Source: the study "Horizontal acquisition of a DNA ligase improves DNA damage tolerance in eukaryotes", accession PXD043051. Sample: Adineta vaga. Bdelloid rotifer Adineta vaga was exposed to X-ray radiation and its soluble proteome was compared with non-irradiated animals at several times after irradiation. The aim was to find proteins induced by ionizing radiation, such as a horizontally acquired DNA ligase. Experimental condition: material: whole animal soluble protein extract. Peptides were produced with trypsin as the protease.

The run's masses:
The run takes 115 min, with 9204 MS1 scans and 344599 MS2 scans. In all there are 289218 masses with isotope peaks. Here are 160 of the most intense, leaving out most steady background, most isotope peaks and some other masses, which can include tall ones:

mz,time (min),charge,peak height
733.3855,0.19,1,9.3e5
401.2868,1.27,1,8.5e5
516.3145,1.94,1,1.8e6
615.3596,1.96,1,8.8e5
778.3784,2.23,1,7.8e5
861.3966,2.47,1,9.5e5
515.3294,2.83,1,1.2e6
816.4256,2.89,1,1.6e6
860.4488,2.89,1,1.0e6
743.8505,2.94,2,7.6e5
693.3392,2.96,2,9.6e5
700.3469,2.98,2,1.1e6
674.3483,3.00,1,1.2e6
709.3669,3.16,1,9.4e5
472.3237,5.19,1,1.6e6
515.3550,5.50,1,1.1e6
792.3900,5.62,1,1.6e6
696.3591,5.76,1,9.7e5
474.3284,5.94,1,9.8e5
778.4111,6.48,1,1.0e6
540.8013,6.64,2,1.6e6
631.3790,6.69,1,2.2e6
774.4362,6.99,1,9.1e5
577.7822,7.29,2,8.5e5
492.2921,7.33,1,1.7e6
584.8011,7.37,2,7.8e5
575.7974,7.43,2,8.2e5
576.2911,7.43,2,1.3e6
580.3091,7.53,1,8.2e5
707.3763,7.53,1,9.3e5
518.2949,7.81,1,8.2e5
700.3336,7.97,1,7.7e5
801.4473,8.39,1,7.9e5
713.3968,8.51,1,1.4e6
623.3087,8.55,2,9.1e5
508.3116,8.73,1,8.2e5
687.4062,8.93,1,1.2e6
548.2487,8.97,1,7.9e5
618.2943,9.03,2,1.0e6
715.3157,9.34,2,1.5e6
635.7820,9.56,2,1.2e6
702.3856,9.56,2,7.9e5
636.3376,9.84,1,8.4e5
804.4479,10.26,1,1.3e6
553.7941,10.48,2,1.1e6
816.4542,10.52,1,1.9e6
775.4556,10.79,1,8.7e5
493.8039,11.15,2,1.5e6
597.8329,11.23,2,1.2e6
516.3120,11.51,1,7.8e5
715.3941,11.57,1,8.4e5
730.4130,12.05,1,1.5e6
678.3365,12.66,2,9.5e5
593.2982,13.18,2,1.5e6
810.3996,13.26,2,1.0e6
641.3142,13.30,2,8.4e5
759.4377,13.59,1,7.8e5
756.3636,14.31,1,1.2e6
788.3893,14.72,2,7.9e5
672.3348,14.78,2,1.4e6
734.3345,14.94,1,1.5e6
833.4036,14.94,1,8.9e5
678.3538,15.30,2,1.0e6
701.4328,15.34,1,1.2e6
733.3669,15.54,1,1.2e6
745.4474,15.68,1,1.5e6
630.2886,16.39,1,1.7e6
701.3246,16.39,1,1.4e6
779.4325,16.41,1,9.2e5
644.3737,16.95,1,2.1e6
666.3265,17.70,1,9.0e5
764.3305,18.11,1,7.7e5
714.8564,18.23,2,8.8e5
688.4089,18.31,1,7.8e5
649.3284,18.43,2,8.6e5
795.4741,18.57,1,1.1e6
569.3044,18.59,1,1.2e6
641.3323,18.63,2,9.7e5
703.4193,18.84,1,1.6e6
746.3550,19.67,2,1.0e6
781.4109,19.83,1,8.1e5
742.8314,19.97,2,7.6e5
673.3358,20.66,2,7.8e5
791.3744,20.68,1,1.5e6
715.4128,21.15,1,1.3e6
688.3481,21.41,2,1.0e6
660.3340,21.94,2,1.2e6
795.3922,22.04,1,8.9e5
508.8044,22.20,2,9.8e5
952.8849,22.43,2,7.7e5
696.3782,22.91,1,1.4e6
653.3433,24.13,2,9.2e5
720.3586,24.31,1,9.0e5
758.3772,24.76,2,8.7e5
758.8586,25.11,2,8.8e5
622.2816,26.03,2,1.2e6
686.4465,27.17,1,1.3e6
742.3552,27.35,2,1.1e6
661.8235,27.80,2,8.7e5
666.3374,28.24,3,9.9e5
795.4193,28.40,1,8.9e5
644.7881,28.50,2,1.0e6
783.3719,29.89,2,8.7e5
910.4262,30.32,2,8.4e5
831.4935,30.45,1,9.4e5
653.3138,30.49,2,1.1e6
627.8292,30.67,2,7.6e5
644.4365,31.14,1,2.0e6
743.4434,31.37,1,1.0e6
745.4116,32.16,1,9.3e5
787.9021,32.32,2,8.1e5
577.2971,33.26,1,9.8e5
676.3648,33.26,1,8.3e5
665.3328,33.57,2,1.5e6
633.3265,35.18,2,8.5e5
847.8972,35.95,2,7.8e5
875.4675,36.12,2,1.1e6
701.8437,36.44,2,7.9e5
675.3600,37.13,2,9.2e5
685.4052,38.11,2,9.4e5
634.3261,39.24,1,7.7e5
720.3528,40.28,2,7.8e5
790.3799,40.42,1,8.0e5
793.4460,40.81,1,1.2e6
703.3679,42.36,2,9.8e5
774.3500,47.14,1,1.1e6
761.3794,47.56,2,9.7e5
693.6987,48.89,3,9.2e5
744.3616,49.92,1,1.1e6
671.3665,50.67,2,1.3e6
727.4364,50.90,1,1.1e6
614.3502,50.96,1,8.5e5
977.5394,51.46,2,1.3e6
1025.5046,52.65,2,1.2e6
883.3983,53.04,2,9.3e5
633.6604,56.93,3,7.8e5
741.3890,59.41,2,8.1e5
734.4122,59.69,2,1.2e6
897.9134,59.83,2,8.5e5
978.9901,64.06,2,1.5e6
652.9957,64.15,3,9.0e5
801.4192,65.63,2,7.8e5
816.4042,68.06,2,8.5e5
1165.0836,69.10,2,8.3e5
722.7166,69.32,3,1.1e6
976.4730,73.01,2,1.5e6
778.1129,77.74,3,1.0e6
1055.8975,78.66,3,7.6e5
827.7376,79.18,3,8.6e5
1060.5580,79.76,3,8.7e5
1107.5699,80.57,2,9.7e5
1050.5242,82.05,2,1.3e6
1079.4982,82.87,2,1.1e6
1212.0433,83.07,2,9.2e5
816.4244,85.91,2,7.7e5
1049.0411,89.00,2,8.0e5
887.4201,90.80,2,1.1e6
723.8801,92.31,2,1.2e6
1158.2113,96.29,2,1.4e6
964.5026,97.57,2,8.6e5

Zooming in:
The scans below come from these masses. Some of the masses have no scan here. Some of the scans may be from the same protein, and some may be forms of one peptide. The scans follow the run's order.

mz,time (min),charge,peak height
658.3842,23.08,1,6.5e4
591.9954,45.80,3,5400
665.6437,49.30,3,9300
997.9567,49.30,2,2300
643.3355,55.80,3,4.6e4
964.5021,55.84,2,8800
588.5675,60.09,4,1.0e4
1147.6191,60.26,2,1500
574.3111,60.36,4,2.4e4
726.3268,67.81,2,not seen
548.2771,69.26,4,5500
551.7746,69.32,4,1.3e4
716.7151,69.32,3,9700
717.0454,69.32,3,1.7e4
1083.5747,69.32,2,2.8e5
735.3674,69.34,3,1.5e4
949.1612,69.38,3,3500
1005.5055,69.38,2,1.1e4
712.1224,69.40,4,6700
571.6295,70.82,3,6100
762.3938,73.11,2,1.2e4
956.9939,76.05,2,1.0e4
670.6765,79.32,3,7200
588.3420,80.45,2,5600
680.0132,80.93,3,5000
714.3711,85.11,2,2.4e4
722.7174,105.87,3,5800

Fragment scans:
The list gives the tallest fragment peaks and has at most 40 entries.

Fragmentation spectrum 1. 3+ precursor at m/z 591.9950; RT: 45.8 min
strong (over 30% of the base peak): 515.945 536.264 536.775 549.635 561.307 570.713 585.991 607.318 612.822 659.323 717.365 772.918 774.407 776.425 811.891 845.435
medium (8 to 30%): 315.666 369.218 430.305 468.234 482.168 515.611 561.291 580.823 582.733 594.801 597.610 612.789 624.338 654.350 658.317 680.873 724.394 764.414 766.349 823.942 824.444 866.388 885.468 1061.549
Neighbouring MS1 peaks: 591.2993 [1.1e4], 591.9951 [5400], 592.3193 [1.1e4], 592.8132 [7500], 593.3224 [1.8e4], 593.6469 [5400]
Ions assigned: 561.291 (y5) | 776.425 (y7) | 1061.549 (y10) | 580.823 (y11++) | 624.338 (y12++) | 680.873 (y13++) | 724.394 (y14++) | 772.918 (y15++) | 515.611 (y15+++) | 885.468 (b9) | 764.414 (y15-NH3++) | 585.991 (precursor-H2O+++)
Putative peptide: K[+14.0157]SPSLSVGDISKEIGSR
Confidence: high, 85%

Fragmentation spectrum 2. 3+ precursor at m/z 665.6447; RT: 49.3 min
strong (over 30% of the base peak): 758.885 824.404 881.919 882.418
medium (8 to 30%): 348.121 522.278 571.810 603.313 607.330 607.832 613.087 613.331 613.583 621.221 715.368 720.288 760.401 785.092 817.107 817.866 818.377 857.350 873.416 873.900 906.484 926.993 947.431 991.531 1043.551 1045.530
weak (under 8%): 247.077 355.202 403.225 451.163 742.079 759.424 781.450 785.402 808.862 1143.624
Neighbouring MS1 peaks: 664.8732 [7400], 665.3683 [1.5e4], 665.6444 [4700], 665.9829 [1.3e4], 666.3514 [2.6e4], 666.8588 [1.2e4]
Ions assigned: 603.313 (y5) | 759.424 (y6) | 906.484 (y7) | 1043.551 (y8) | 522.278 (y8++) | 571.810 (y9++) | 607.330 (y10++) | 715.368 (y12++) | 758.885 (y13++) | 824.404 (y14++) | 881.919 (y15++) | 947.431 (y16++) | 348.121 (b3) | 873.416 (y15-NH3++) | 247.077 (internal-MD) | 607.832 (y10++ M+1) | 882.418 (y15++ M+1)
Putative peptide: TMDMSTDAVHFRPVEMK
Confidence: very high, 99%

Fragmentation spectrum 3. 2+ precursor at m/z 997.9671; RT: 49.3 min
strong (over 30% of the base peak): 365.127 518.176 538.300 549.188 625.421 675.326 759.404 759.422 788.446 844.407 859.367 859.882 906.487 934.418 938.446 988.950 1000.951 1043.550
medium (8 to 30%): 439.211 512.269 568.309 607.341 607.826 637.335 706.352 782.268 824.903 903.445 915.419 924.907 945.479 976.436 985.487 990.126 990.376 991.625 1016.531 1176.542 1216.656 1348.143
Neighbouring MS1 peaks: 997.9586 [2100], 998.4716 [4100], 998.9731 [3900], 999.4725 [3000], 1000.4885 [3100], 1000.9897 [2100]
Same neutral mass as scan 2, at another charge and at about the same time. Recurring here: scan 2's y6, y7, y8 and y10++.
Ions assigned: 759.422 (y6) | 906.487 (y7) | 1043.550 (y8) | 607.341 (y10++) | 782.268 (b7) | 924.907 (b16++) | 706.352 (y12-H2O++) | 938.446 (y16-H2O++) | 988.950 (precursor-H2O++)
Putative peptide: TMDMSTDAVHFRPVEMK
Confidence: high, 90%

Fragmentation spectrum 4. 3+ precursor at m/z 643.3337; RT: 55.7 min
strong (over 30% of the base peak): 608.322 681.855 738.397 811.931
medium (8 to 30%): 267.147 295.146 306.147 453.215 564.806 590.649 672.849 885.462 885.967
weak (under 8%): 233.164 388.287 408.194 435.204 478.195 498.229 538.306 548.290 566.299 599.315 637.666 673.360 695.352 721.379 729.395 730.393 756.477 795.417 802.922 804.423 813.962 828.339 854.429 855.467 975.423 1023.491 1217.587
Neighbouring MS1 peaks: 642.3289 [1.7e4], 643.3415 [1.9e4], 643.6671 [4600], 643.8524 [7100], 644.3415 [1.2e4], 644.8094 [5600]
Ions assigned: 756.477 (y6) | 564.806 (y9++) | 608.322 (y10++) | 681.855 (y11++) | 738.397 (y12++) | 811.931 (y13++) | 885.462 (y14++) | 590.649 (y14+++) | 306.147 (b3) | 453.215 (b4) | 566.299 (b5) | 599.315 (y10-H2O++) | 672.849 (y11-H2O++) | 729.395 (y12-H2O++) | 802.922 (y13-H2O++) | 435.204 (b4-H2O) | 548.290 (b5-H2O) | 695.352 (b6-H2O) | 538.306 (a5) | 637.666 (precursor-NH3+++) | 295.146 (internal-FF) | 478.195 (internal-FSQD) | 498.229 (internal-DERP) | 885.967 (y14++ M+1)
Putative peptide: SAFFLFSQDERPDIKK
Confidence: very high, 99%

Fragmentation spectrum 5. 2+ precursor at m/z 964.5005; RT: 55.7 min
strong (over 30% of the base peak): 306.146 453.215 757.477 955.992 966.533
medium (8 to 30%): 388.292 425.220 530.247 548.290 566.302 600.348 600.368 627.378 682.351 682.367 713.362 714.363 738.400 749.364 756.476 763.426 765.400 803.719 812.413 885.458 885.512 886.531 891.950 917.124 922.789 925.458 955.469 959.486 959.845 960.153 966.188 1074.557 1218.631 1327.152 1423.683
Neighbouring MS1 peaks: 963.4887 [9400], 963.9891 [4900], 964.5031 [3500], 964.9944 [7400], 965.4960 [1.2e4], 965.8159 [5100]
Same neutral mass as scan 4, at another charge and at about the same time. Shared peaks include that scan's b3, b4, b5, y6, y12++ and y14++.
Ions assigned: 388.292 (y3) | 600.368 (y5) | 756.476 (y6) | 885.512 (y7) | 738.400 (y12++) | 885.458 (y14++) | 306.146 (b3) | 453.215 (b4) | 566.302 (b5) | 713.362 (b6) | 548.290 (b5-H2O) | 425.220 (a4) | 955.992 (precursor-NH3++)
Putative peptide: SAFFLFSQDERPDIKK
Confidence: very high, 99%

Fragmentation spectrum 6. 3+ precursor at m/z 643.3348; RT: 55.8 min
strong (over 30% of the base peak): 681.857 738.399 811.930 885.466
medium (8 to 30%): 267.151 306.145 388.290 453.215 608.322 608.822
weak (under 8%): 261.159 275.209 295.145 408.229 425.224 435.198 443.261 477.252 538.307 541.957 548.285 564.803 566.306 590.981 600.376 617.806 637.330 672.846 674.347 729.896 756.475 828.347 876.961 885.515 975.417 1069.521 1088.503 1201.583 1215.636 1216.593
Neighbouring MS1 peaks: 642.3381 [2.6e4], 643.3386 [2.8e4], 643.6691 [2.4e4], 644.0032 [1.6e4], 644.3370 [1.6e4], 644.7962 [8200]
Same precursor as scan 4 and at about the same time. Recurring here: that scan's b5, y6, y9++, y10++, y11++, y12++, y13++ and y14++.
Ions assigned: 275.209 (y2) | 388.290 (y3) | 600.376 (y5) | 756.475 (y6) | 885.515 (y7) | 443.261 (y7++) | 564.803 (y9++) | 1215.636 (y10) | 608.322 (y10++) | 681.857 (y11++) | 738.399 (y12++) | 811.930 (y13++) | 885.466 (y14++) | 306.145 (b3) | 453.215 (b4) | 566.306 (b5) | 672.846 (y11-H2O++) | 876.961 (y14-NH3++) | 435.198 (b4-H2O) | 548.285 (b5-H2O) | 538.307 (a5) | 637.330 (precursor-H2O+++) | 261.159 (internal-FL) | 267.151 (internal-FF-CO) | 295.145 (internal-FF) | 408.229 (internal-FFL) | 608.822 (y10++ M+1)
Putative peptide: SAFFLFSQDERPDIKK
Confidence: very high, 99%

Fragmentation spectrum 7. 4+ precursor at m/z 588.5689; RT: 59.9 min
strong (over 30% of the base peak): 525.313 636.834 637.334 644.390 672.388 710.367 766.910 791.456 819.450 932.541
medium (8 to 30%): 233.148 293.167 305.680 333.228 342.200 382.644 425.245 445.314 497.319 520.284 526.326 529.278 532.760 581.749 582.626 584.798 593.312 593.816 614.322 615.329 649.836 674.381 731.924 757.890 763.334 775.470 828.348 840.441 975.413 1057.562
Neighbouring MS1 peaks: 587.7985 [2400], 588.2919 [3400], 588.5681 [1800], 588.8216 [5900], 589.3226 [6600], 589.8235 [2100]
Ions assigned: 445.314 (y3) | 1057.562 (y8) | 529.278 (y8++) | 593.312 (y9++) | 636.834 (y10++) | 710.367 (y11++) | 766.910 (y12++) | 840.441 (y13++) | 525.313 (b5) | 672.388 (b6) | 819.450 (b7) | 932.541 (b8) | 520.284 (y8-H2O++) | 584.798 (y9-NH3++) | 757.890 (y12-H2O++) | 497.319 (a5) | 644.390 (a6) | 791.456 (a7) | 637.334 (y10++ M+1)
Putative peptide: RPLSAFFLFSQDERPDIK[+57.0215]K
Confidence: very low, 35%

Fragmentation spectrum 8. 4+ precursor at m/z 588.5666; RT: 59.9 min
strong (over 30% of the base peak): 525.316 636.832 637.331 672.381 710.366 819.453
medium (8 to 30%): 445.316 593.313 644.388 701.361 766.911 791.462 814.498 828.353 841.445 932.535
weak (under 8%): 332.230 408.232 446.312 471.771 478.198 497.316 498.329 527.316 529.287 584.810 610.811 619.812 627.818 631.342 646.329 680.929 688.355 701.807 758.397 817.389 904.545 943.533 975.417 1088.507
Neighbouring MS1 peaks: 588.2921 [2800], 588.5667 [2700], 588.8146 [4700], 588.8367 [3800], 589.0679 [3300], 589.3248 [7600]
Ions assigned: 332.230 (y2) | 445.316 (y3) | 471.771 (y7++) | 529.287 (y8++) | 593.313 (y9++) | 636.832 (y10++) | 710.366 (y11++) | 766.911 (y12++) | 525.316 (b5) | 672.381 (b6) | 819.453 (b7) | 932.535 (b8) | 584.810 (y9-NH3++) | 627.818 (y10-H2O++) | 701.361 (y11-H2O++) | 758.397 (y12-NH3++) | 644.388 (a6) | 791.462 (a7) | 904.545 (a8) | 408.232 (internal-FFL) | 478.198 (internal-FSQD) | 637.331 (y10++ M+1)
Putative peptide: RPLSAFFLFSQDERPDIK[+57.0215]K
Confidence: moderate, 70%
Close rivals: RPLSAFFLFSQDERPDIKK[+57.0215] [very low, 5%]

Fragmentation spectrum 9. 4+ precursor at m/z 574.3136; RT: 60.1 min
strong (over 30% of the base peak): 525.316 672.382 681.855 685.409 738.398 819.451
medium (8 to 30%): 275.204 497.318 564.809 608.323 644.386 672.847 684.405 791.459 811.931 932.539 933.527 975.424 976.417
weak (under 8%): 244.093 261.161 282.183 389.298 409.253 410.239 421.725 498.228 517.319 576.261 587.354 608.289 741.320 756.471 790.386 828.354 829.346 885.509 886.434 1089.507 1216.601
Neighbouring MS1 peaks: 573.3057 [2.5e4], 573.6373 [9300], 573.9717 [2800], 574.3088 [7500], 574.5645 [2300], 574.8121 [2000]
Against scan 5, the neutral mass is about 366.24 Da heavier. Recurring here: scan 5's y6, y7 and y12++. Moved by the same mass: scan 5's b3 to 672.382 (b6 here), b4 to 819.451 (b7 here), b5 to 932.539 (b8 here).
Ions assigned: 275.204 (y2) | 756.471 (y6) | 885.509 (y7) | 564.809 (y9++) | 608.323 (y10++) | 681.855 (y11++) | 738.398 (y12++) | 811.931 (y13++) | 525.316 (b5) | 672.382 (b6) | 819.451 (b7) | 932.539 (b8) | 672.847 (y11-H2O++) | 497.318 (a5) | 644.386 (a6) | 791.459 (a7) | 244.093 (internal-QD) | 261.161 (internal-FL) | 498.228 (internal-DERP)
Putative peptide: RPLSAFFLFSQDERPDIKK
Confidence: very high, 99%

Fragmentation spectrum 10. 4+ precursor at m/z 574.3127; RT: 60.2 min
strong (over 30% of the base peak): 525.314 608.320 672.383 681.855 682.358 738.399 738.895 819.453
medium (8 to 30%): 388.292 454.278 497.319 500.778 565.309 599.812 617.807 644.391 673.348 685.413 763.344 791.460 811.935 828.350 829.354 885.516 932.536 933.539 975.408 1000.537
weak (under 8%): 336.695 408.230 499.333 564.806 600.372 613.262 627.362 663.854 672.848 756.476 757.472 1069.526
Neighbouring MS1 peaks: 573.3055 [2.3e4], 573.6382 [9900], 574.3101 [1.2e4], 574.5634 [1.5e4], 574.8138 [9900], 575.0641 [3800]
Same precursor as scan 9 and at about the same time. Shared peaks include scan 9's b8, y6, y7, y9++, y10++, y11++, y12++ and y13++.
Ions assigned: 388.292 (y3) | 600.372 (y5) | 756.476 (y6) | 885.516 (y7) | 1000.537 (y8) | 500.778 (y8++) | 564.806 (y9++) | 608.320 (y10++) | 681.855 (y11++) | 738.399 (y12++) | 811.935 (y13++) | 454.278 (b4) | 525.314 (b5) | 672.383 (b6) | 336.695 (b6++) | 819.453 (b7) | 932.536 (b8) | 599.812 (y10-NH3++) | 672.848 (y11-H2O++) | 673.348 (y11-NH3++) | 497.319 (a5) | 644.391 (a6) | 791.460 (a7) | 408.230 (internal-FFL) | 565.309 (y9++ M+1) | 682.358 (y11++ M+1) | 738.895 (y12++ M+1) | 933.539 (b8 M+1)
Putative peptide: RPLSAFFLFSQDERPDIKK
Confidence: very high, 99%

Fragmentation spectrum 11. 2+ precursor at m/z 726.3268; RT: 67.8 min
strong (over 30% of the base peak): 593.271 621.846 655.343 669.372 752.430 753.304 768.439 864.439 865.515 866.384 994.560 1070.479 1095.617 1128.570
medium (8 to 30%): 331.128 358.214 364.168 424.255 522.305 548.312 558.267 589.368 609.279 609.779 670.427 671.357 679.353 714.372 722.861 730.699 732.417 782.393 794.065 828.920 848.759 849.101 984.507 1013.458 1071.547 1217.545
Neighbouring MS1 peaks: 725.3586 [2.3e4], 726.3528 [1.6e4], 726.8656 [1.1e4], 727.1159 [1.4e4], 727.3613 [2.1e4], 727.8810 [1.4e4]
Ions assigned: 593.271 (y5) | 753.304 (y6) | 866.384 (y7) | 1013.458 (y8) | 1070.479 (y9) | 1217.545 (y10) | 609.279 (y10++) | 364.168 (b3-H2O)
Putative peptide: FSFGFLC[+57.0215]GQC[+57.0215]TK
Confidence: very high, 99%

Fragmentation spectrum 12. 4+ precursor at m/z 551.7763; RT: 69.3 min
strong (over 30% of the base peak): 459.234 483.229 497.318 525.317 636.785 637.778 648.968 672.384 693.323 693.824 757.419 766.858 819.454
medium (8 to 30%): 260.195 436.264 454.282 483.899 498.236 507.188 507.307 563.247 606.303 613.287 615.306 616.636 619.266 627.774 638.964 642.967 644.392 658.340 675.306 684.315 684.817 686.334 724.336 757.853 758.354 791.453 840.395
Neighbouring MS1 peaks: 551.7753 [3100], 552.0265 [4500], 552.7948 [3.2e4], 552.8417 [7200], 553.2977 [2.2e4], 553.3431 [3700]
Relative to scan 10, the neutral mass is about 90.15 Da lighter. Recurring here: scan 10's b4, b5, b6 and b7. Moved by the same mass, divided by the ion's charge: scan 10's y10++ to 563.247 (y9++ here), y11++ to 636.785 (y10++ here), y12++ to 693.323 (y11++ here), y13++ to 766.858 (y12++ here).
Ions assigned: 260.195 (y2) | 757.419 (y6) | 563.247 (y9++) | 636.785 (y10++) | 693.323 (y11++) | 766.858 (y12++) | 840.395 (y13++) | 613.287 (y15+++) | 454.282 (b4) | 525.317 (b5) | 672.384 (b6) | 819.454 (b7) | 724.336 (b12++) | 648.968 (b16+++) | 627.774 (y10-H2O++) | 684.315 (y11-H2O++) | 684.817 (y11-NH3++) | 757.853 (y12-H2O++) | 758.354 (y12-NH3++) | 436.264 (b4-H2O) | 507.307 (b5-H2O) | 497.318 (a5) | 644.392 (a6) | 791.453 (a7) | 693.824 (y11++ M+1)
Putative peptide: RPLSAFFLFSQDERPDIK and a calcium ion in place of two protons (+37.947 Da), position not fixed by the fragments
Confidence: high, 90%

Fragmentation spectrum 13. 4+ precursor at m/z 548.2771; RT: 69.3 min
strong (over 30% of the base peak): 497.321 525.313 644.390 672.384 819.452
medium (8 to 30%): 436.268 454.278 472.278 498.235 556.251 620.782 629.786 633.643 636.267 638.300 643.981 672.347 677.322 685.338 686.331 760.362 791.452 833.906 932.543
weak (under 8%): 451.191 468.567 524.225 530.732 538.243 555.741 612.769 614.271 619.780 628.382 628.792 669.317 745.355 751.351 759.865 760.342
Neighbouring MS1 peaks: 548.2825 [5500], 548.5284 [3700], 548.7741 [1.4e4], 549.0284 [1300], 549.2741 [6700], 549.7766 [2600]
Ions assigned: 472.278 (y4) | 628.382 (y5) | 556.251 (y9++) | 629.786 (y10++) | 686.331 (y11++) | 759.865 (y12++) | 454.278 (b4) | 525.313 (b5) | 672.384 (b6) | 819.452 (b7) | 932.543 (b8) | 620.782 (y10-H2O++) | 677.322 (y11-H2O++) | 751.351 (y12-NH3++) | 436.268 (b4-H2O) | 497.321 (a5) | 644.390 (a6)
Putative peptide: RPLSAFFLFSQDERPDIK plus an aluminium ion in place of three protons (+23.958 Da), site not determined
Confidence: low, 40%

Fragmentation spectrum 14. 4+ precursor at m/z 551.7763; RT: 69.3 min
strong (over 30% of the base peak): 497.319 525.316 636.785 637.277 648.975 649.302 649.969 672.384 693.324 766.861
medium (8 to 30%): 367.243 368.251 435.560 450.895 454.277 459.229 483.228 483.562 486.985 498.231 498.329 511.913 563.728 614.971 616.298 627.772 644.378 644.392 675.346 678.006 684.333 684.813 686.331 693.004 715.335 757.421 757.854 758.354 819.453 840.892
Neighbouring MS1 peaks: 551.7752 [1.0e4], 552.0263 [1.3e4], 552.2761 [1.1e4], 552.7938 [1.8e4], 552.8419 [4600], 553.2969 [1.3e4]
Ions assigned: 757.421 (y6) | 636.785 (y10++) | 693.324 (y11++) | 766.861 (y12++) | 367.243 (b3) | 454.277 (b4) | 525.316 (b5) | 672.384 (b6) | 819.453 (b7) | 648.975 (b16+++) | 627.772 (y10-H2O++) | 684.813 (y11-NH3++) | 757.854 (y12-H2O++) | 758.354 (y12-NH3++) | 715.335 (b12-H2O++) | 497.319 (a5) | 644.392 (a6) | 498.231 (internal-ERPD)
Putative peptide: RPLSAFFLFSQDERPDIK, carrying a calcium ion in place of two protons (+37.947 Da) at an undetermined site
Confidence: low, 40%

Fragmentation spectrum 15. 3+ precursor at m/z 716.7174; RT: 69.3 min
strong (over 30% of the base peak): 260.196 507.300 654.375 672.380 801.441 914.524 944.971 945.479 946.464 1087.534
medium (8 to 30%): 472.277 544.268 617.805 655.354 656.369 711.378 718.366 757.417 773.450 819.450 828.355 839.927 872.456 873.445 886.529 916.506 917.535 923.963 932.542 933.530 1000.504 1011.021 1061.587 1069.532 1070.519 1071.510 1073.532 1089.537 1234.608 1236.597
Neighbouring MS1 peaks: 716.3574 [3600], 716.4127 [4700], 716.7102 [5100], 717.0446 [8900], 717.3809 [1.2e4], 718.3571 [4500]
Ions assigned: none
Putative peptide: not identified

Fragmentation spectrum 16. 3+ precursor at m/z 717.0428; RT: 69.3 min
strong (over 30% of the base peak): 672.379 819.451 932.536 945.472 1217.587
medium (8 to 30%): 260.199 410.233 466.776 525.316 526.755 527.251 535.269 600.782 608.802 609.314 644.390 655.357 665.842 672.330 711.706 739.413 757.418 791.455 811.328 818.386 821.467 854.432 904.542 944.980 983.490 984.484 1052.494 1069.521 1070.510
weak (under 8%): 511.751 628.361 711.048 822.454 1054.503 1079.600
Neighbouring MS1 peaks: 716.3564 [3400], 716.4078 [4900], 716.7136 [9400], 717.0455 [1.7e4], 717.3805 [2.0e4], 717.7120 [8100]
Ions assigned: 260.199 (y2) | 757.418 (y6) | 983.490 (y8) | 1070.510 (y9) | 1217.587 (y10) | 665.842 (y11++) | 525.316 (b5) | 672.379 (b6) | 819.451 (b7) | 410.233 (b7++) | 932.536 (b8) | 466.776 (b8++) | 1079.600 (b9) | 945.472 (b16++) | 739.413 (y6-H2O) | 854.432 (y7-H2O) | 1052.494 (y9-H2O) | 526.755 (y9-H2O++) | 527.251 (y9-NH3++) | 600.782 (y10-NH3++) | 655.357 (b6-NH3) | 644.390 (a6) | 791.455 (a7) | 904.542 (a8) | 711.048 (precursor-H2O+++)
Putative peptide: RPLSAFFLFSQ[-17.0265]DERPDIK
Confidence: low, 40%

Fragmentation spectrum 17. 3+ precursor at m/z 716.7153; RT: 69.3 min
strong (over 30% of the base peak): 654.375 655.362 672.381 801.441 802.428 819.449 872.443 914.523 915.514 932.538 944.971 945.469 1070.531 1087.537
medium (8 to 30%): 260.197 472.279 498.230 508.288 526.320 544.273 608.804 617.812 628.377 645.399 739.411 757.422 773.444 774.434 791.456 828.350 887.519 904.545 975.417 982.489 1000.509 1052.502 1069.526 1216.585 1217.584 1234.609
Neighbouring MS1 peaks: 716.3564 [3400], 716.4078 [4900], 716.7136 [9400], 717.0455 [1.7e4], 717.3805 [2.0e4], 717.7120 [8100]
Ions assigned: none
Putative peptide: unassigned

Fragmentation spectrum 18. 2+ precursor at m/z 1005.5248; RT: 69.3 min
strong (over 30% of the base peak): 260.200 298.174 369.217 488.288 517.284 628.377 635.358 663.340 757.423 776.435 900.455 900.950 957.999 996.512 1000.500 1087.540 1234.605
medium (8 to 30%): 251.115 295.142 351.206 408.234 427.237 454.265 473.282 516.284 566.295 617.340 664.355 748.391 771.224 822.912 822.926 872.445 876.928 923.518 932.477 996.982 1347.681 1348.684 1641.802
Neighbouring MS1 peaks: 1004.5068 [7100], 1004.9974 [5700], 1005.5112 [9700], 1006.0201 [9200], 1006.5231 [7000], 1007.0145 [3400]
Ions assigned: 260.200 (y2) | 628.377 (y5) | 757.423 (y6) | 872.445 (y7) | 1000.500 (y8) | 1087.540 (y9) | 1234.605 (y10) | 1347.681 (y11) | 1641.802 (y13) | 900.455 (y15++) | 298.174 (b3) | 369.217 (b4) | 516.284 (b5) | 663.340 (b6) | 776.435 (b7) | 923.518 (b8) | 932.477 (b16++) | 454.265 (y4-H2O) | 351.206 (b4-H2O) | 488.288 (a5) | 635.358 (a6) | 996.512 (precursor-H2O++) | 295.142 (internal-FF) | 900.950 (y15++ M+1)
Putative peptide: PLSAFFLFSQDERPDIK
Confidence: very high, 99%

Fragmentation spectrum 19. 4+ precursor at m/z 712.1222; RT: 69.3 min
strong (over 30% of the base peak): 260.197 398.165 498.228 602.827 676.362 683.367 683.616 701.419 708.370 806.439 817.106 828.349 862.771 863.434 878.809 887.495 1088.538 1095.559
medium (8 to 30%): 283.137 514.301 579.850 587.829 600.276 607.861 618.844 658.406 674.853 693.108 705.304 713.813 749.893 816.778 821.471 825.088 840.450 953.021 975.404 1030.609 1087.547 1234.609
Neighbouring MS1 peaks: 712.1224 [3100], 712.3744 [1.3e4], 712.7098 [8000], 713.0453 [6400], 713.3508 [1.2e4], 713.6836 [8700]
Ions assigned: 260.197 (y2) | 1087.547 (y9) | 1234.609 (y10) | 816.778 (y20+++) | 840.450 (y21+++) | 683.367 (y23++++) | 398.165 (b4) | 602.827 (b11++) | 676.362 (b12++) | 749.893 (b13++) | 806.439 (b14++) | 862.771 (b22+++) | 498.228 (internal-DERP) | 683.616 (y23++++ M+1) | 817.106 (y20+++ M+1)
Putative peptide: DPNAPK[+57.0215]RPLSAFFLFSQDERPDIK
Confidence: very low, 35%

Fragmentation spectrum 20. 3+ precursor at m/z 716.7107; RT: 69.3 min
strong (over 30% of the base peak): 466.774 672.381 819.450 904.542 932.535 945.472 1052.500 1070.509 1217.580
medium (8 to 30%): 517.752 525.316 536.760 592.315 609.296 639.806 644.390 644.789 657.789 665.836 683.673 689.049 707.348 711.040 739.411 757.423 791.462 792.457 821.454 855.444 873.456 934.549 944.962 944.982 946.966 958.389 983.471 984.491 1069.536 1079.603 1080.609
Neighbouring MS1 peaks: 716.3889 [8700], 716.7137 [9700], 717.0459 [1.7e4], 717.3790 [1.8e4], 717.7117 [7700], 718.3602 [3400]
Ions assigned: 757.423 (y6) | 1069.536 (y9) | 525.316 (b5) | 672.381 (b6) | 819.450 (b7) | 932.535 (b8) | 466.774 (b8++) | 1079.603 (b9) | 944.962 (b16++) | 739.411 (y6-H2O) | 983.471 (y8-NH3) | 1052.500 (y9-NH3) | 644.390 (a6) | 904.542 (a8) | 711.040 (precursor-NH3+++)
Putative peptide: RPLSAFFLFS[-18.0106]QDERPDIK
Confidence: very low, 35%

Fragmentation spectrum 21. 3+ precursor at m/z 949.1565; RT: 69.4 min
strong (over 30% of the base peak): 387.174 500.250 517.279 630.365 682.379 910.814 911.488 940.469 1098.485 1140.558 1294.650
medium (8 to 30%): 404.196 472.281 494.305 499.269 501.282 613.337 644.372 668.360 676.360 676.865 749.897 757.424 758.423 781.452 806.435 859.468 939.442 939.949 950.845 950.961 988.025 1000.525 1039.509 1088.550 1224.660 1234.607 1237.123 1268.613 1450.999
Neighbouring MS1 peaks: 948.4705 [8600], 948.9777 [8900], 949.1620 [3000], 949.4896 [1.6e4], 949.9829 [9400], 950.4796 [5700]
Ions assigned: 472.281 (y4) | 757.424 (y6) | 1000.525 (y8) | 1234.607 (y10) | 1224.660 (y20++) | 676.360 (b12++) | 749.897 (b13++) | 806.435 (b14++) | 676.865 (b12++ M+1)
Putative peptide: DPNAPK[+57.0215]RPLSAFFLFSQDERPDIK
Confidence: very low, 35%

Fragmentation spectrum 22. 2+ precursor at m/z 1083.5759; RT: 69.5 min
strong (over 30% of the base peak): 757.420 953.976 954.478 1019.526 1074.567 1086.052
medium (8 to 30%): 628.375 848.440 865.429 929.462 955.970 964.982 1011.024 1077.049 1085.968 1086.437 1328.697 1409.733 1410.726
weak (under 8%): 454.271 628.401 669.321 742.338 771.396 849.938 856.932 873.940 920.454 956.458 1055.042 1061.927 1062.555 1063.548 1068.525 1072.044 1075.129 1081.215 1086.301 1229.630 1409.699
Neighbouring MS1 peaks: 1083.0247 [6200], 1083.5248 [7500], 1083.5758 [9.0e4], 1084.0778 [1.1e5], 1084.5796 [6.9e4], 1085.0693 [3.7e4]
Relative to scan 18, this peptide measures about 156.10 Da heavier. Shared peaks include scan 18's y5 and y6. Moved by the same mass: that scan's b3 to 454.271 (b4 here).
Ions assigned: 628.375 (y5) | 757.420 (y6) | 856.932 (y14++) | 454.271 (b4) | 1409.733 (b12) | 953.976 (b16++) | 1074.567 (precursor-H2O++) | 954.478 (b16++ M+1)
Putative peptide: RPLSAFFLFSQDERPDIK
Confidence: low, 60%

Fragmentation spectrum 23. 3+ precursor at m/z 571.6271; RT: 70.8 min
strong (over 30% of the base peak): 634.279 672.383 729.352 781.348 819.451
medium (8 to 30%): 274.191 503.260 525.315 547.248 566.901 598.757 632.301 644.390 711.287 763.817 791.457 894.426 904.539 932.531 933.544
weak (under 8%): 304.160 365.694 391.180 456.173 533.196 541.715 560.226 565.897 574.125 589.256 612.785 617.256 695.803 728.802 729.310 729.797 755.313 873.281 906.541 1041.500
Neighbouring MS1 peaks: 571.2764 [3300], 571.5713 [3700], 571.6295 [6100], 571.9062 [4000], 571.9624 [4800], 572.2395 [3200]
Against scan 10, this peptide measures about 581.36 Da lighter. Shared peaks include scan 10's b5, b6, b7 and b8. Moved by the same mass, divided by the ion's charge: scan 10's y7 to 304.160 (y2 here), y11++ to 391.180 (y6++ here).
Ions assigned: 304.160 (y2) | 547.248 (y4) | 634.279 (y5) | 781.348 (y6) | 391.180 (y6++) | 894.426 (y7) | 1041.500 (y8) | 525.315 (b5) | 672.383 (b6) | 819.451 (b7) | 932.531 (b8) | 617.256 (y5-NH3) | 644.390 (a6) | 791.457 (a7) | 904.539 (a8)
Putative peptide: RPLSAFFLFSQDER
Confidence: moderate, 70%
Close rivals: RPLSAFFIFSQDER [very low, 30%]

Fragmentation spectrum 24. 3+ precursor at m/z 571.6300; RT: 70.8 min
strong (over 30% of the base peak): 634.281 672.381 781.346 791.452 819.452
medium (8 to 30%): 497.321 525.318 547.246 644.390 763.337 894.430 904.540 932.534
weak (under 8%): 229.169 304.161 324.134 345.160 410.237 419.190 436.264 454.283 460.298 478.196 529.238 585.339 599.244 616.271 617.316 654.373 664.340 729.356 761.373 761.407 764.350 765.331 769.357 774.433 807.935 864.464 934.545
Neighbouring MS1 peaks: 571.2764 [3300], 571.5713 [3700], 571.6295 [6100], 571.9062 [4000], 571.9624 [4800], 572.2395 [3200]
Compared with scan 10, the neutral mass is about 581.35 Da lighter. Recurring here: that scan's b4, b5, b6, b7 and b8. Shifted by that mass: scan 10's y7 to 304.161 (y2 here), y8 to 419.190 (y3 here).
Ions assigned: 304.161 (y2) | 419.190 (y3) | 547.246 (y4) | 634.281 (y5) | 781.346 (y6) | 894.430 (y7) | 454.283 (b4) | 525.318 (b5) | 672.381 (b6) | 819.452 (b7) | 410.237 (b7++) | 932.534 (b8) | 529.238 (y4-H2O) | 616.271 (y5-H2O) | 763.337 (y6-H2O) | 436.264 (b4-H2O) | 654.373 (b6-H2O) | 761.373 (b13-NH3++) | 497.321 (a5) | 644.390 (a6) | 791.452 (a7) | 904.540 (a8) | 478.196 (internal-FSQD)
Putative peptide: RPLSAFFLFSQDER
Confidence: moderate, 70%
Close rivals: RPLSAFFIFSQDER [very low, 30%]

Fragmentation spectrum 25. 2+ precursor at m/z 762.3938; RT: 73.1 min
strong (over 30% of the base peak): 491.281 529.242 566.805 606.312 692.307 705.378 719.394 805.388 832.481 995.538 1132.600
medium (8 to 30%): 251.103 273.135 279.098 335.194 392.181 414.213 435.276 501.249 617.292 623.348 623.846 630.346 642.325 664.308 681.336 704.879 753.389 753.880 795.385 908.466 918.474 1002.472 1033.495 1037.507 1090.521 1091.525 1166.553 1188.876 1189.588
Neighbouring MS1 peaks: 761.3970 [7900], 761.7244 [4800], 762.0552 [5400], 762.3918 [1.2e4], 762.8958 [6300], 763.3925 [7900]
Ions assigned: 335.194 (y3) | 491.281 (y5) | 606.312 (y6) | 719.394 (y7) | 832.481 (y8) | 995.538 (y9) | 1132.600 (y10) | 566.805 (y10++) | 623.348 (y11++) | 704.879 (y12++) | 279.098 (b2) | 392.181 (b3) | 529.242 (b4) | 692.307 (b5) | 805.388 (b6) | 918.474 (b7) | 1033.495 (b8) | 1090.521 (b9) | 1189.588 (b10) | 251.103 (a2) | 501.249 (a4) | 664.308 (a5) | 753.389 (precursor-H2O++) | 753.880 (precursor-NH3++) | 414.213 (internal-YIH) | 623.846 (y11++ M+1) | 1091.525 (b9 M+1)
Putative peptide: DYIHYIIDGVTSK
Confidence: very high, 99%

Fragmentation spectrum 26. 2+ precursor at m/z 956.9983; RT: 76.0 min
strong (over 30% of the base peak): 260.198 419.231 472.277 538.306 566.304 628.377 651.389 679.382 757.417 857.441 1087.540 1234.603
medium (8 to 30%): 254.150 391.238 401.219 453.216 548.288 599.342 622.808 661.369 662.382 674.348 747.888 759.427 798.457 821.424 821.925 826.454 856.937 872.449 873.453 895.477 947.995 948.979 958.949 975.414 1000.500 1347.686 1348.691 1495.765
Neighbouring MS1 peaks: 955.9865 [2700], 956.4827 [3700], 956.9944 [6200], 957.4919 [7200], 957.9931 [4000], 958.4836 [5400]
Relative to scan 18, the neutral mass is about 97.05 Da lighter. Recurring here: that scan's y2, y5, y6, y7, y8, y9, y10 and y11. Shifted by that mass: scan 18's b5 to 419.231 (b4 here), b7 to 679.382 (b6 here), b8 to 826.454 (b7 here).
Ions assigned: 260.198 (y2) | 472.277 (y4) | 628.377 (y5) | 757.417 (y6) | 872.449 (y7) | 1000.500 (y8) | 1087.540 (y9) | 1234.603 (y10) | 1347.686 (y11) | 674.348 (y11++) | 747.888 (y12++) | 821.424 (y13++) | 856.937 (y14++) | 419.231 (b4) | 566.304 (b5) | 679.382 (b6) | 826.454 (b7) | 254.150 (b3-H2O) | 401.219 (b4-H2O) | 548.288 (b5-H2O) | 661.369 (b6-H2O) | 895.477 (b8-H2O) | 391.238 (a4) | 538.306 (a5) | 651.389 (a6) | 798.457 (a7) | 947.995 (precursor-H2O++) | 453.216 (internal-SAFF) | 821.925 (y13++ M+1) | 873.453 (y7 M+1) | 1348.691 (y11 M+1)
Putative peptide: LSAFFLFSQDERPDIK
Confidence: very high, 99%

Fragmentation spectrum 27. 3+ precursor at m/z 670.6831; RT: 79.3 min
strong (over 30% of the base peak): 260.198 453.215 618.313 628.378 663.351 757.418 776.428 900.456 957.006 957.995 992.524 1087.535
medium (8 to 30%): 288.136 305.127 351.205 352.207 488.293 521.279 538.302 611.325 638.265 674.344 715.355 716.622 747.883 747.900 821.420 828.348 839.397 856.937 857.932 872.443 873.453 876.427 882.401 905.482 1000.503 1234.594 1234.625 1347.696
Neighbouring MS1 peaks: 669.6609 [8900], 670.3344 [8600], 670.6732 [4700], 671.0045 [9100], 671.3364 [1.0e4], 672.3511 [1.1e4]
The same neutral mass as scan 18, at another charge, but 10 min later. Shared peaks include that scan's y5, y6, y7, y8, y9, y10, y11 and y15++.
Ions assigned: 260.198 (y2) | 628.378 (y5) | 757.418 (y6) | 872.443 (y7) | 1000.503 (y8) | 1087.535 (y9) | 1234.594 (y10) | 1347.696 (y11) | 674.344 (y11++) | 747.883 (y12++) | 821.420 (y13++) | 856.937 (y14++) | 900.456 (y15++) | 957.006 (y16++) | 663.351 (b6) | 776.428 (b7) | 351.205 (b4-H2O) | 905.482 (b8-H2O) | 992.524 (b9-H2O) | 453.215 (internal-SAFF)
Putative peptide: PLSAFFLFSQDERPDIK
Confidence: very high, 99%

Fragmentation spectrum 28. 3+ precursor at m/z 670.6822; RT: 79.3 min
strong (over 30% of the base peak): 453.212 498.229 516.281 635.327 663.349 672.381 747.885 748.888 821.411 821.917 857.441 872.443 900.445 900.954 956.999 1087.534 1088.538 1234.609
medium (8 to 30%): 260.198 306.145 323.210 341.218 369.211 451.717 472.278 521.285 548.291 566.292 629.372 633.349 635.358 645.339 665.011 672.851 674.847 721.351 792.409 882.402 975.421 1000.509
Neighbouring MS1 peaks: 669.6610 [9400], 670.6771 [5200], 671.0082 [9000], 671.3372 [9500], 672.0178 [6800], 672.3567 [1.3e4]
Same precursor as scan 27 and at about the same time. The peaks in common include scan 27's y7, y8, y9, y10, y12++, y13++, y15++ and y16++.
Ions assigned: 260.198 (y2) | 472.278 (y4) | 872.443 (y7) | 1000.509 (y8) | 1087.534 (y9) | 1234.609 (y10) | 747.885 (y12++) | 821.411 (y13++) | 900.445 (y15++) | 956.999 (y16++) | 369.211 (b4) | 516.281 (b5) | 663.349 (b6) | 645.339 (b6-H2O) | 341.218 (a4) | 635.358 (a6) | 665.011 (precursor-NH3+++) | 306.145 (internal-SAF) | 453.212 (internal-SAFF) | 498.229 (internal-DERP) | 821.917 (y13++ M+1) | 900.954 (y15++ M+1)
Putative peptide: PLSAFFLFSQDERPDIK
Confidence: very high, 99%

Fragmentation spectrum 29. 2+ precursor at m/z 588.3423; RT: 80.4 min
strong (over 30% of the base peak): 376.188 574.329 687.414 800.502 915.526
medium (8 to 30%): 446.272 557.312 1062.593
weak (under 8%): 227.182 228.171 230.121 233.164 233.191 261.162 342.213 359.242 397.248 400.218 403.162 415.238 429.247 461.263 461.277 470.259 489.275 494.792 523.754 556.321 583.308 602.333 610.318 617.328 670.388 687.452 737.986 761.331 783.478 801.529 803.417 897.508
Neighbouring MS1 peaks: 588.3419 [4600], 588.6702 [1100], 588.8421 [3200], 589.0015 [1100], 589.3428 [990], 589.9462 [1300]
Ions assigned: 359.242 (y3) | 446.272 (y4) | 574.329 (y5) | 687.414 (y6) | 800.502 (y7) | 915.526 (y8) | 1062.593 (y9) | 261.162 (b2) | 376.188 (b3) | 489.275 (b4) | 342.213 (y3-NH3) | 429.247 (y4-NH3) | 556.321 (y5-H2O) | 557.312 (y5-NH3) | 670.388 (y6-NH3) | 783.478 (y7-NH3) | 897.508 (y8-H2O) | 233.164 (a2) | 461.277 (a4) | 400.218 (internal-LQSA) | 470.259 (internal-DILQ)
Putative peptide: LFDILQSALR
Confidence: very high, 99%

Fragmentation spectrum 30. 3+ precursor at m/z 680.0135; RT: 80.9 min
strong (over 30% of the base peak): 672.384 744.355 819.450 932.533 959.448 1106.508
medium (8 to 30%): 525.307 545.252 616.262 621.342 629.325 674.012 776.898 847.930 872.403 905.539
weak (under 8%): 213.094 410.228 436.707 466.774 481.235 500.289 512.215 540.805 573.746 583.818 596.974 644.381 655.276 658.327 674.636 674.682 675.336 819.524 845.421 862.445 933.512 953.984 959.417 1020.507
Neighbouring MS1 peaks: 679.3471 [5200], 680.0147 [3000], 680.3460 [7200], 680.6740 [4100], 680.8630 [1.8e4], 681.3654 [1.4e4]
Relative to scan 10, this peptide measures about 256.20 Da lighter. The peaks in common include scan 10's b5, b6, b7 and b8. Moved by the same mass, divided by the ion's charge: that scan's y7 to 629.325 (y5 here), y9++ to 436.707 (y7++ here).
Ions assigned: 500.289 (y4) | 629.325 (y5) | 744.355 (y6) | 872.403 (y7) | 436.707 (y7++) | 959.448 (y8) | 1106.508 (y9) | 525.307 (b5) | 672.384 (b6) | 819.450 (b7) | 410.228 (b7++) | 932.533 (b8) | 466.774 (b8++) | 583.818 (b10++) | 847.930 (b14++) | 953.984 (b16++) | 545.252 (y9-NH3++) | 675.336 (y11-NH3++) | 674.012 (precursor-H2O+++)
Putative peptide: RPLSAFFLFSQDERPDI
Confidence: very high, 99%

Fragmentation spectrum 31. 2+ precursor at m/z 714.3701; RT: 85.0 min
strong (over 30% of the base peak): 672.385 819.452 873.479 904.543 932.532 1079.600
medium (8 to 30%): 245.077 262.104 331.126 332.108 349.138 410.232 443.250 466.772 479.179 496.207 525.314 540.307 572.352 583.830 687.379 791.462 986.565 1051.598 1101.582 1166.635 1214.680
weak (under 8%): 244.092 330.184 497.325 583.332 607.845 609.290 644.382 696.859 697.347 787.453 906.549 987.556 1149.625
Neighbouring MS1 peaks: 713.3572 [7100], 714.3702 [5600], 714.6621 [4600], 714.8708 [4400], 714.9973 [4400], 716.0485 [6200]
Against scan 30, this peptide measures about 610.29 Da lighter. The peaks in common include scan 30's b5, b6, b7, b7++, b8, b8++ and b10++. Shifted by that mass: scan 30's y7 to 262.104 (y2 here), y9 to 496.207 (y4 here).
Ions assigned: 262.104 (y2) | 349.138 (y3) | 496.207 (y4) | 609.290 (y5) | 525.314 (b5) | 672.385 (b6) | 819.452 (b7) | 410.232 (b7++) | 932.532 (b8) | 466.772 (b8++) | 1079.600 (b9) | 540.307 (b9++) | 1166.635 (b10) | 583.830 (b10++) | 244.092 (y2-H2O) | 245.077 (y2-NH3) | 331.126 (y3-H2O) | 332.108 (y3-NH3) | 479.179 (y4-NH3) | 1149.625 (b10-NH3) | 791.462 (a7) | 904.543 (a8)
Putative peptide: RPLSAFFLFSQD
Confidence: moderate, 70%
Close rivals: RPLSAFFIFSQD [very low, 30%]

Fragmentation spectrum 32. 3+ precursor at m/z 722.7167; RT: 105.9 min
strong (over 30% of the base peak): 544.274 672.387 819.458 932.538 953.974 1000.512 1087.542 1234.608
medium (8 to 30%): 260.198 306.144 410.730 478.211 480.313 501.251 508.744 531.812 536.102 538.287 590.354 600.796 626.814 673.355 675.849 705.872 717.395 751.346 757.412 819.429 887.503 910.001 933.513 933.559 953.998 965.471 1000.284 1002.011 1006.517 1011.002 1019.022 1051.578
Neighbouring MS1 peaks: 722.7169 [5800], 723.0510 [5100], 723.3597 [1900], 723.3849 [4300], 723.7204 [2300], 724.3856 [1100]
Relative to scan 12, the neutral mass is about 37.95 Da lighter. Shared peaks include scan 12's b6, b7, y2 and y6. Shifted by that mass, divided by the ion's charge: that scan's y9++ to 544.274.
Ions assigned: 260.198 (y2) | 757.412 (y6) | 1000.512 (y8) | 1087.542 (y9) | 544.274 (y9++) | 1234.608 (y10) | 672.387 (b6) | 819.458 (b7) | 932.538 (b8) | 953.974 (b16++) | 1002.011 (b17-NH3++) | 306.144 (internal-SAF)
Putative peptide: RPLSAFFLFSQDERPDIK
Confidence: high, 90%

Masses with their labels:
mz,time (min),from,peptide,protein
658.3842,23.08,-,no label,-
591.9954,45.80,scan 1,K[+14.0157]SPSLSVGDISKEIGSR,a variant or close relative of HMG box domain-containing protein (A0A814Q5I0)
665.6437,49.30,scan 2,TMDMSTDAVHFRPVEMK,Uncharacterized protein (A0A819TD76)
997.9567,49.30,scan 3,TMDMSTDAVHFRPVEMK,Uncharacterized protein (A0A819TD76)
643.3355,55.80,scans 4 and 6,SAFFLFSQDERPDIKK,HMG box domain-containing protein (A0A814Q5I0)
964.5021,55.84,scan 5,SAFFLFSQDERPDIKK,HMG box domain-containing protein (A0A814Q5I0)
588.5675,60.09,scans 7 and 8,RPLSAFFLFSQDERPDIK[+57.0215]K (uncertain),"HMG box domain-containing protein (A0A814Q5I0), if the peptide is right"
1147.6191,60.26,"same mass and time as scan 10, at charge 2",RPLSAFFLFSQDERPDIKK,HMG box domain-containing protein (A0A814Q5I0)
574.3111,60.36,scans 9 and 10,RPLSAFFLFSQDERPDIKK,HMG box domain-containing protein (A0A814Q5I0)
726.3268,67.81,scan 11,FSFGFLC[+57.0215]GQC[+57.0215]TK,Uncharacterized protein (A0A819TD76)
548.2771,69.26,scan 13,RPLSAFFLFSQDERPDIK with an aluminium ion in place of three protons (+23.958 Da) (unlocalised) (only a guess),"HMG box domain-containing protein (A0A814Q5I0), if the peptide is right"
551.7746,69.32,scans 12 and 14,RPLSAFFLFSQDERPDIK + a calcium ion in place of two protons (+37.947 Da) (site open),HMG box domain-containing protein (A0A814Q5I0)
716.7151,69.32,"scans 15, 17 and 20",RPLSAFFLFS[-18.0106]QDERPDIK (only a guess),"HMG box domain-containing protein (A0A814Q5I0), if the peptide is right"
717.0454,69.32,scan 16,RPLSAFFLFSQ[-17.0265]DERPDIK (only a guess),"HMG box domain-containing protein (A0A814Q5I0), if the peptide is right"
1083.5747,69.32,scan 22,RPLSAFFLFSQDERPDIK (uncertain),"HMG box domain-containing protein (A0A814Q5I0), if the peptide is right"
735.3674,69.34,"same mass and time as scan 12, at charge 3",RPLSAFFLFSQDERPDIK + a calcium ion in place of two protons (+37.947 Da) (site open),HMG box domain-containing protein (A0A814Q5I0)
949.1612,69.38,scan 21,DPNAPK[+57.0215]RPLSAFFLFSQDERPDIK (only a guess),"HMG box domain-containing protein (A0A814Q5I0), if the peptide is right"
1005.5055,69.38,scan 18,PLSAFFLFSQDERPDIK,HMG box domain-containing protein (A0A814Q5I0)
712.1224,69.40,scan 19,DPNAPK[+57.0215]RPLSAFFLFSQDERPDIK (only a guess),"HMG box domain-containing protein (A0A814Q5I0), if the peptide is right"
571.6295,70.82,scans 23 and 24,RPLSAFFLFSQDER (I or L uncertain),HMG box domain-containing protein (A0A814Q5I0)
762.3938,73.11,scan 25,DYIHYIIDGVTSK,a variant or close relative of Uncharacterized protein (A0A819TD76)
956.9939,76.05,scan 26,LSAFFLFSQDERPDIK,HMG box domain-containing protein (A0A814Q5I0)
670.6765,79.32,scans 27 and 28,PLSAFFLFSQDERPDIK,HMG box domain-containing protein (A0A814Q5I0)
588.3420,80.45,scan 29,LFDILQSALR,Uncharacterized protein (A0A819TD76)
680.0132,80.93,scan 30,RPLSAFFLFSQDERPDI,HMG box domain-containing protein (A0A814Q5I0)
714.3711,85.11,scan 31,RPLSAFFLFSQD (I or L uncertain),HMG box domain-containing protein (A0A814Q5I0)
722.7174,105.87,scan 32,RPLSAFFLFSQDERPDIK,HMG box domain-containing protein (A0A814Q5I0)

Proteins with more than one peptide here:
- Scans 1, 4, 5, 6, 9, 10, 12, 18, 23, 24, 26, 27, 28, 30, 31 and 32: 9 peptides of HMG box domain-containing protein (IZO911_LOCUS23792, A0A814Q5I0, Adineta steineri) or of its close relatives. Scans 7, 8, 13, 14, 16, 19, 20, 21 and 22 may belong here too.
- Scans 2, 3, 11, 25 and 29: 4 peptides of Uncharacterized protein (IZO911_LOCUS1382, A0A819TD76, Adineta steineri) or of its close relatives.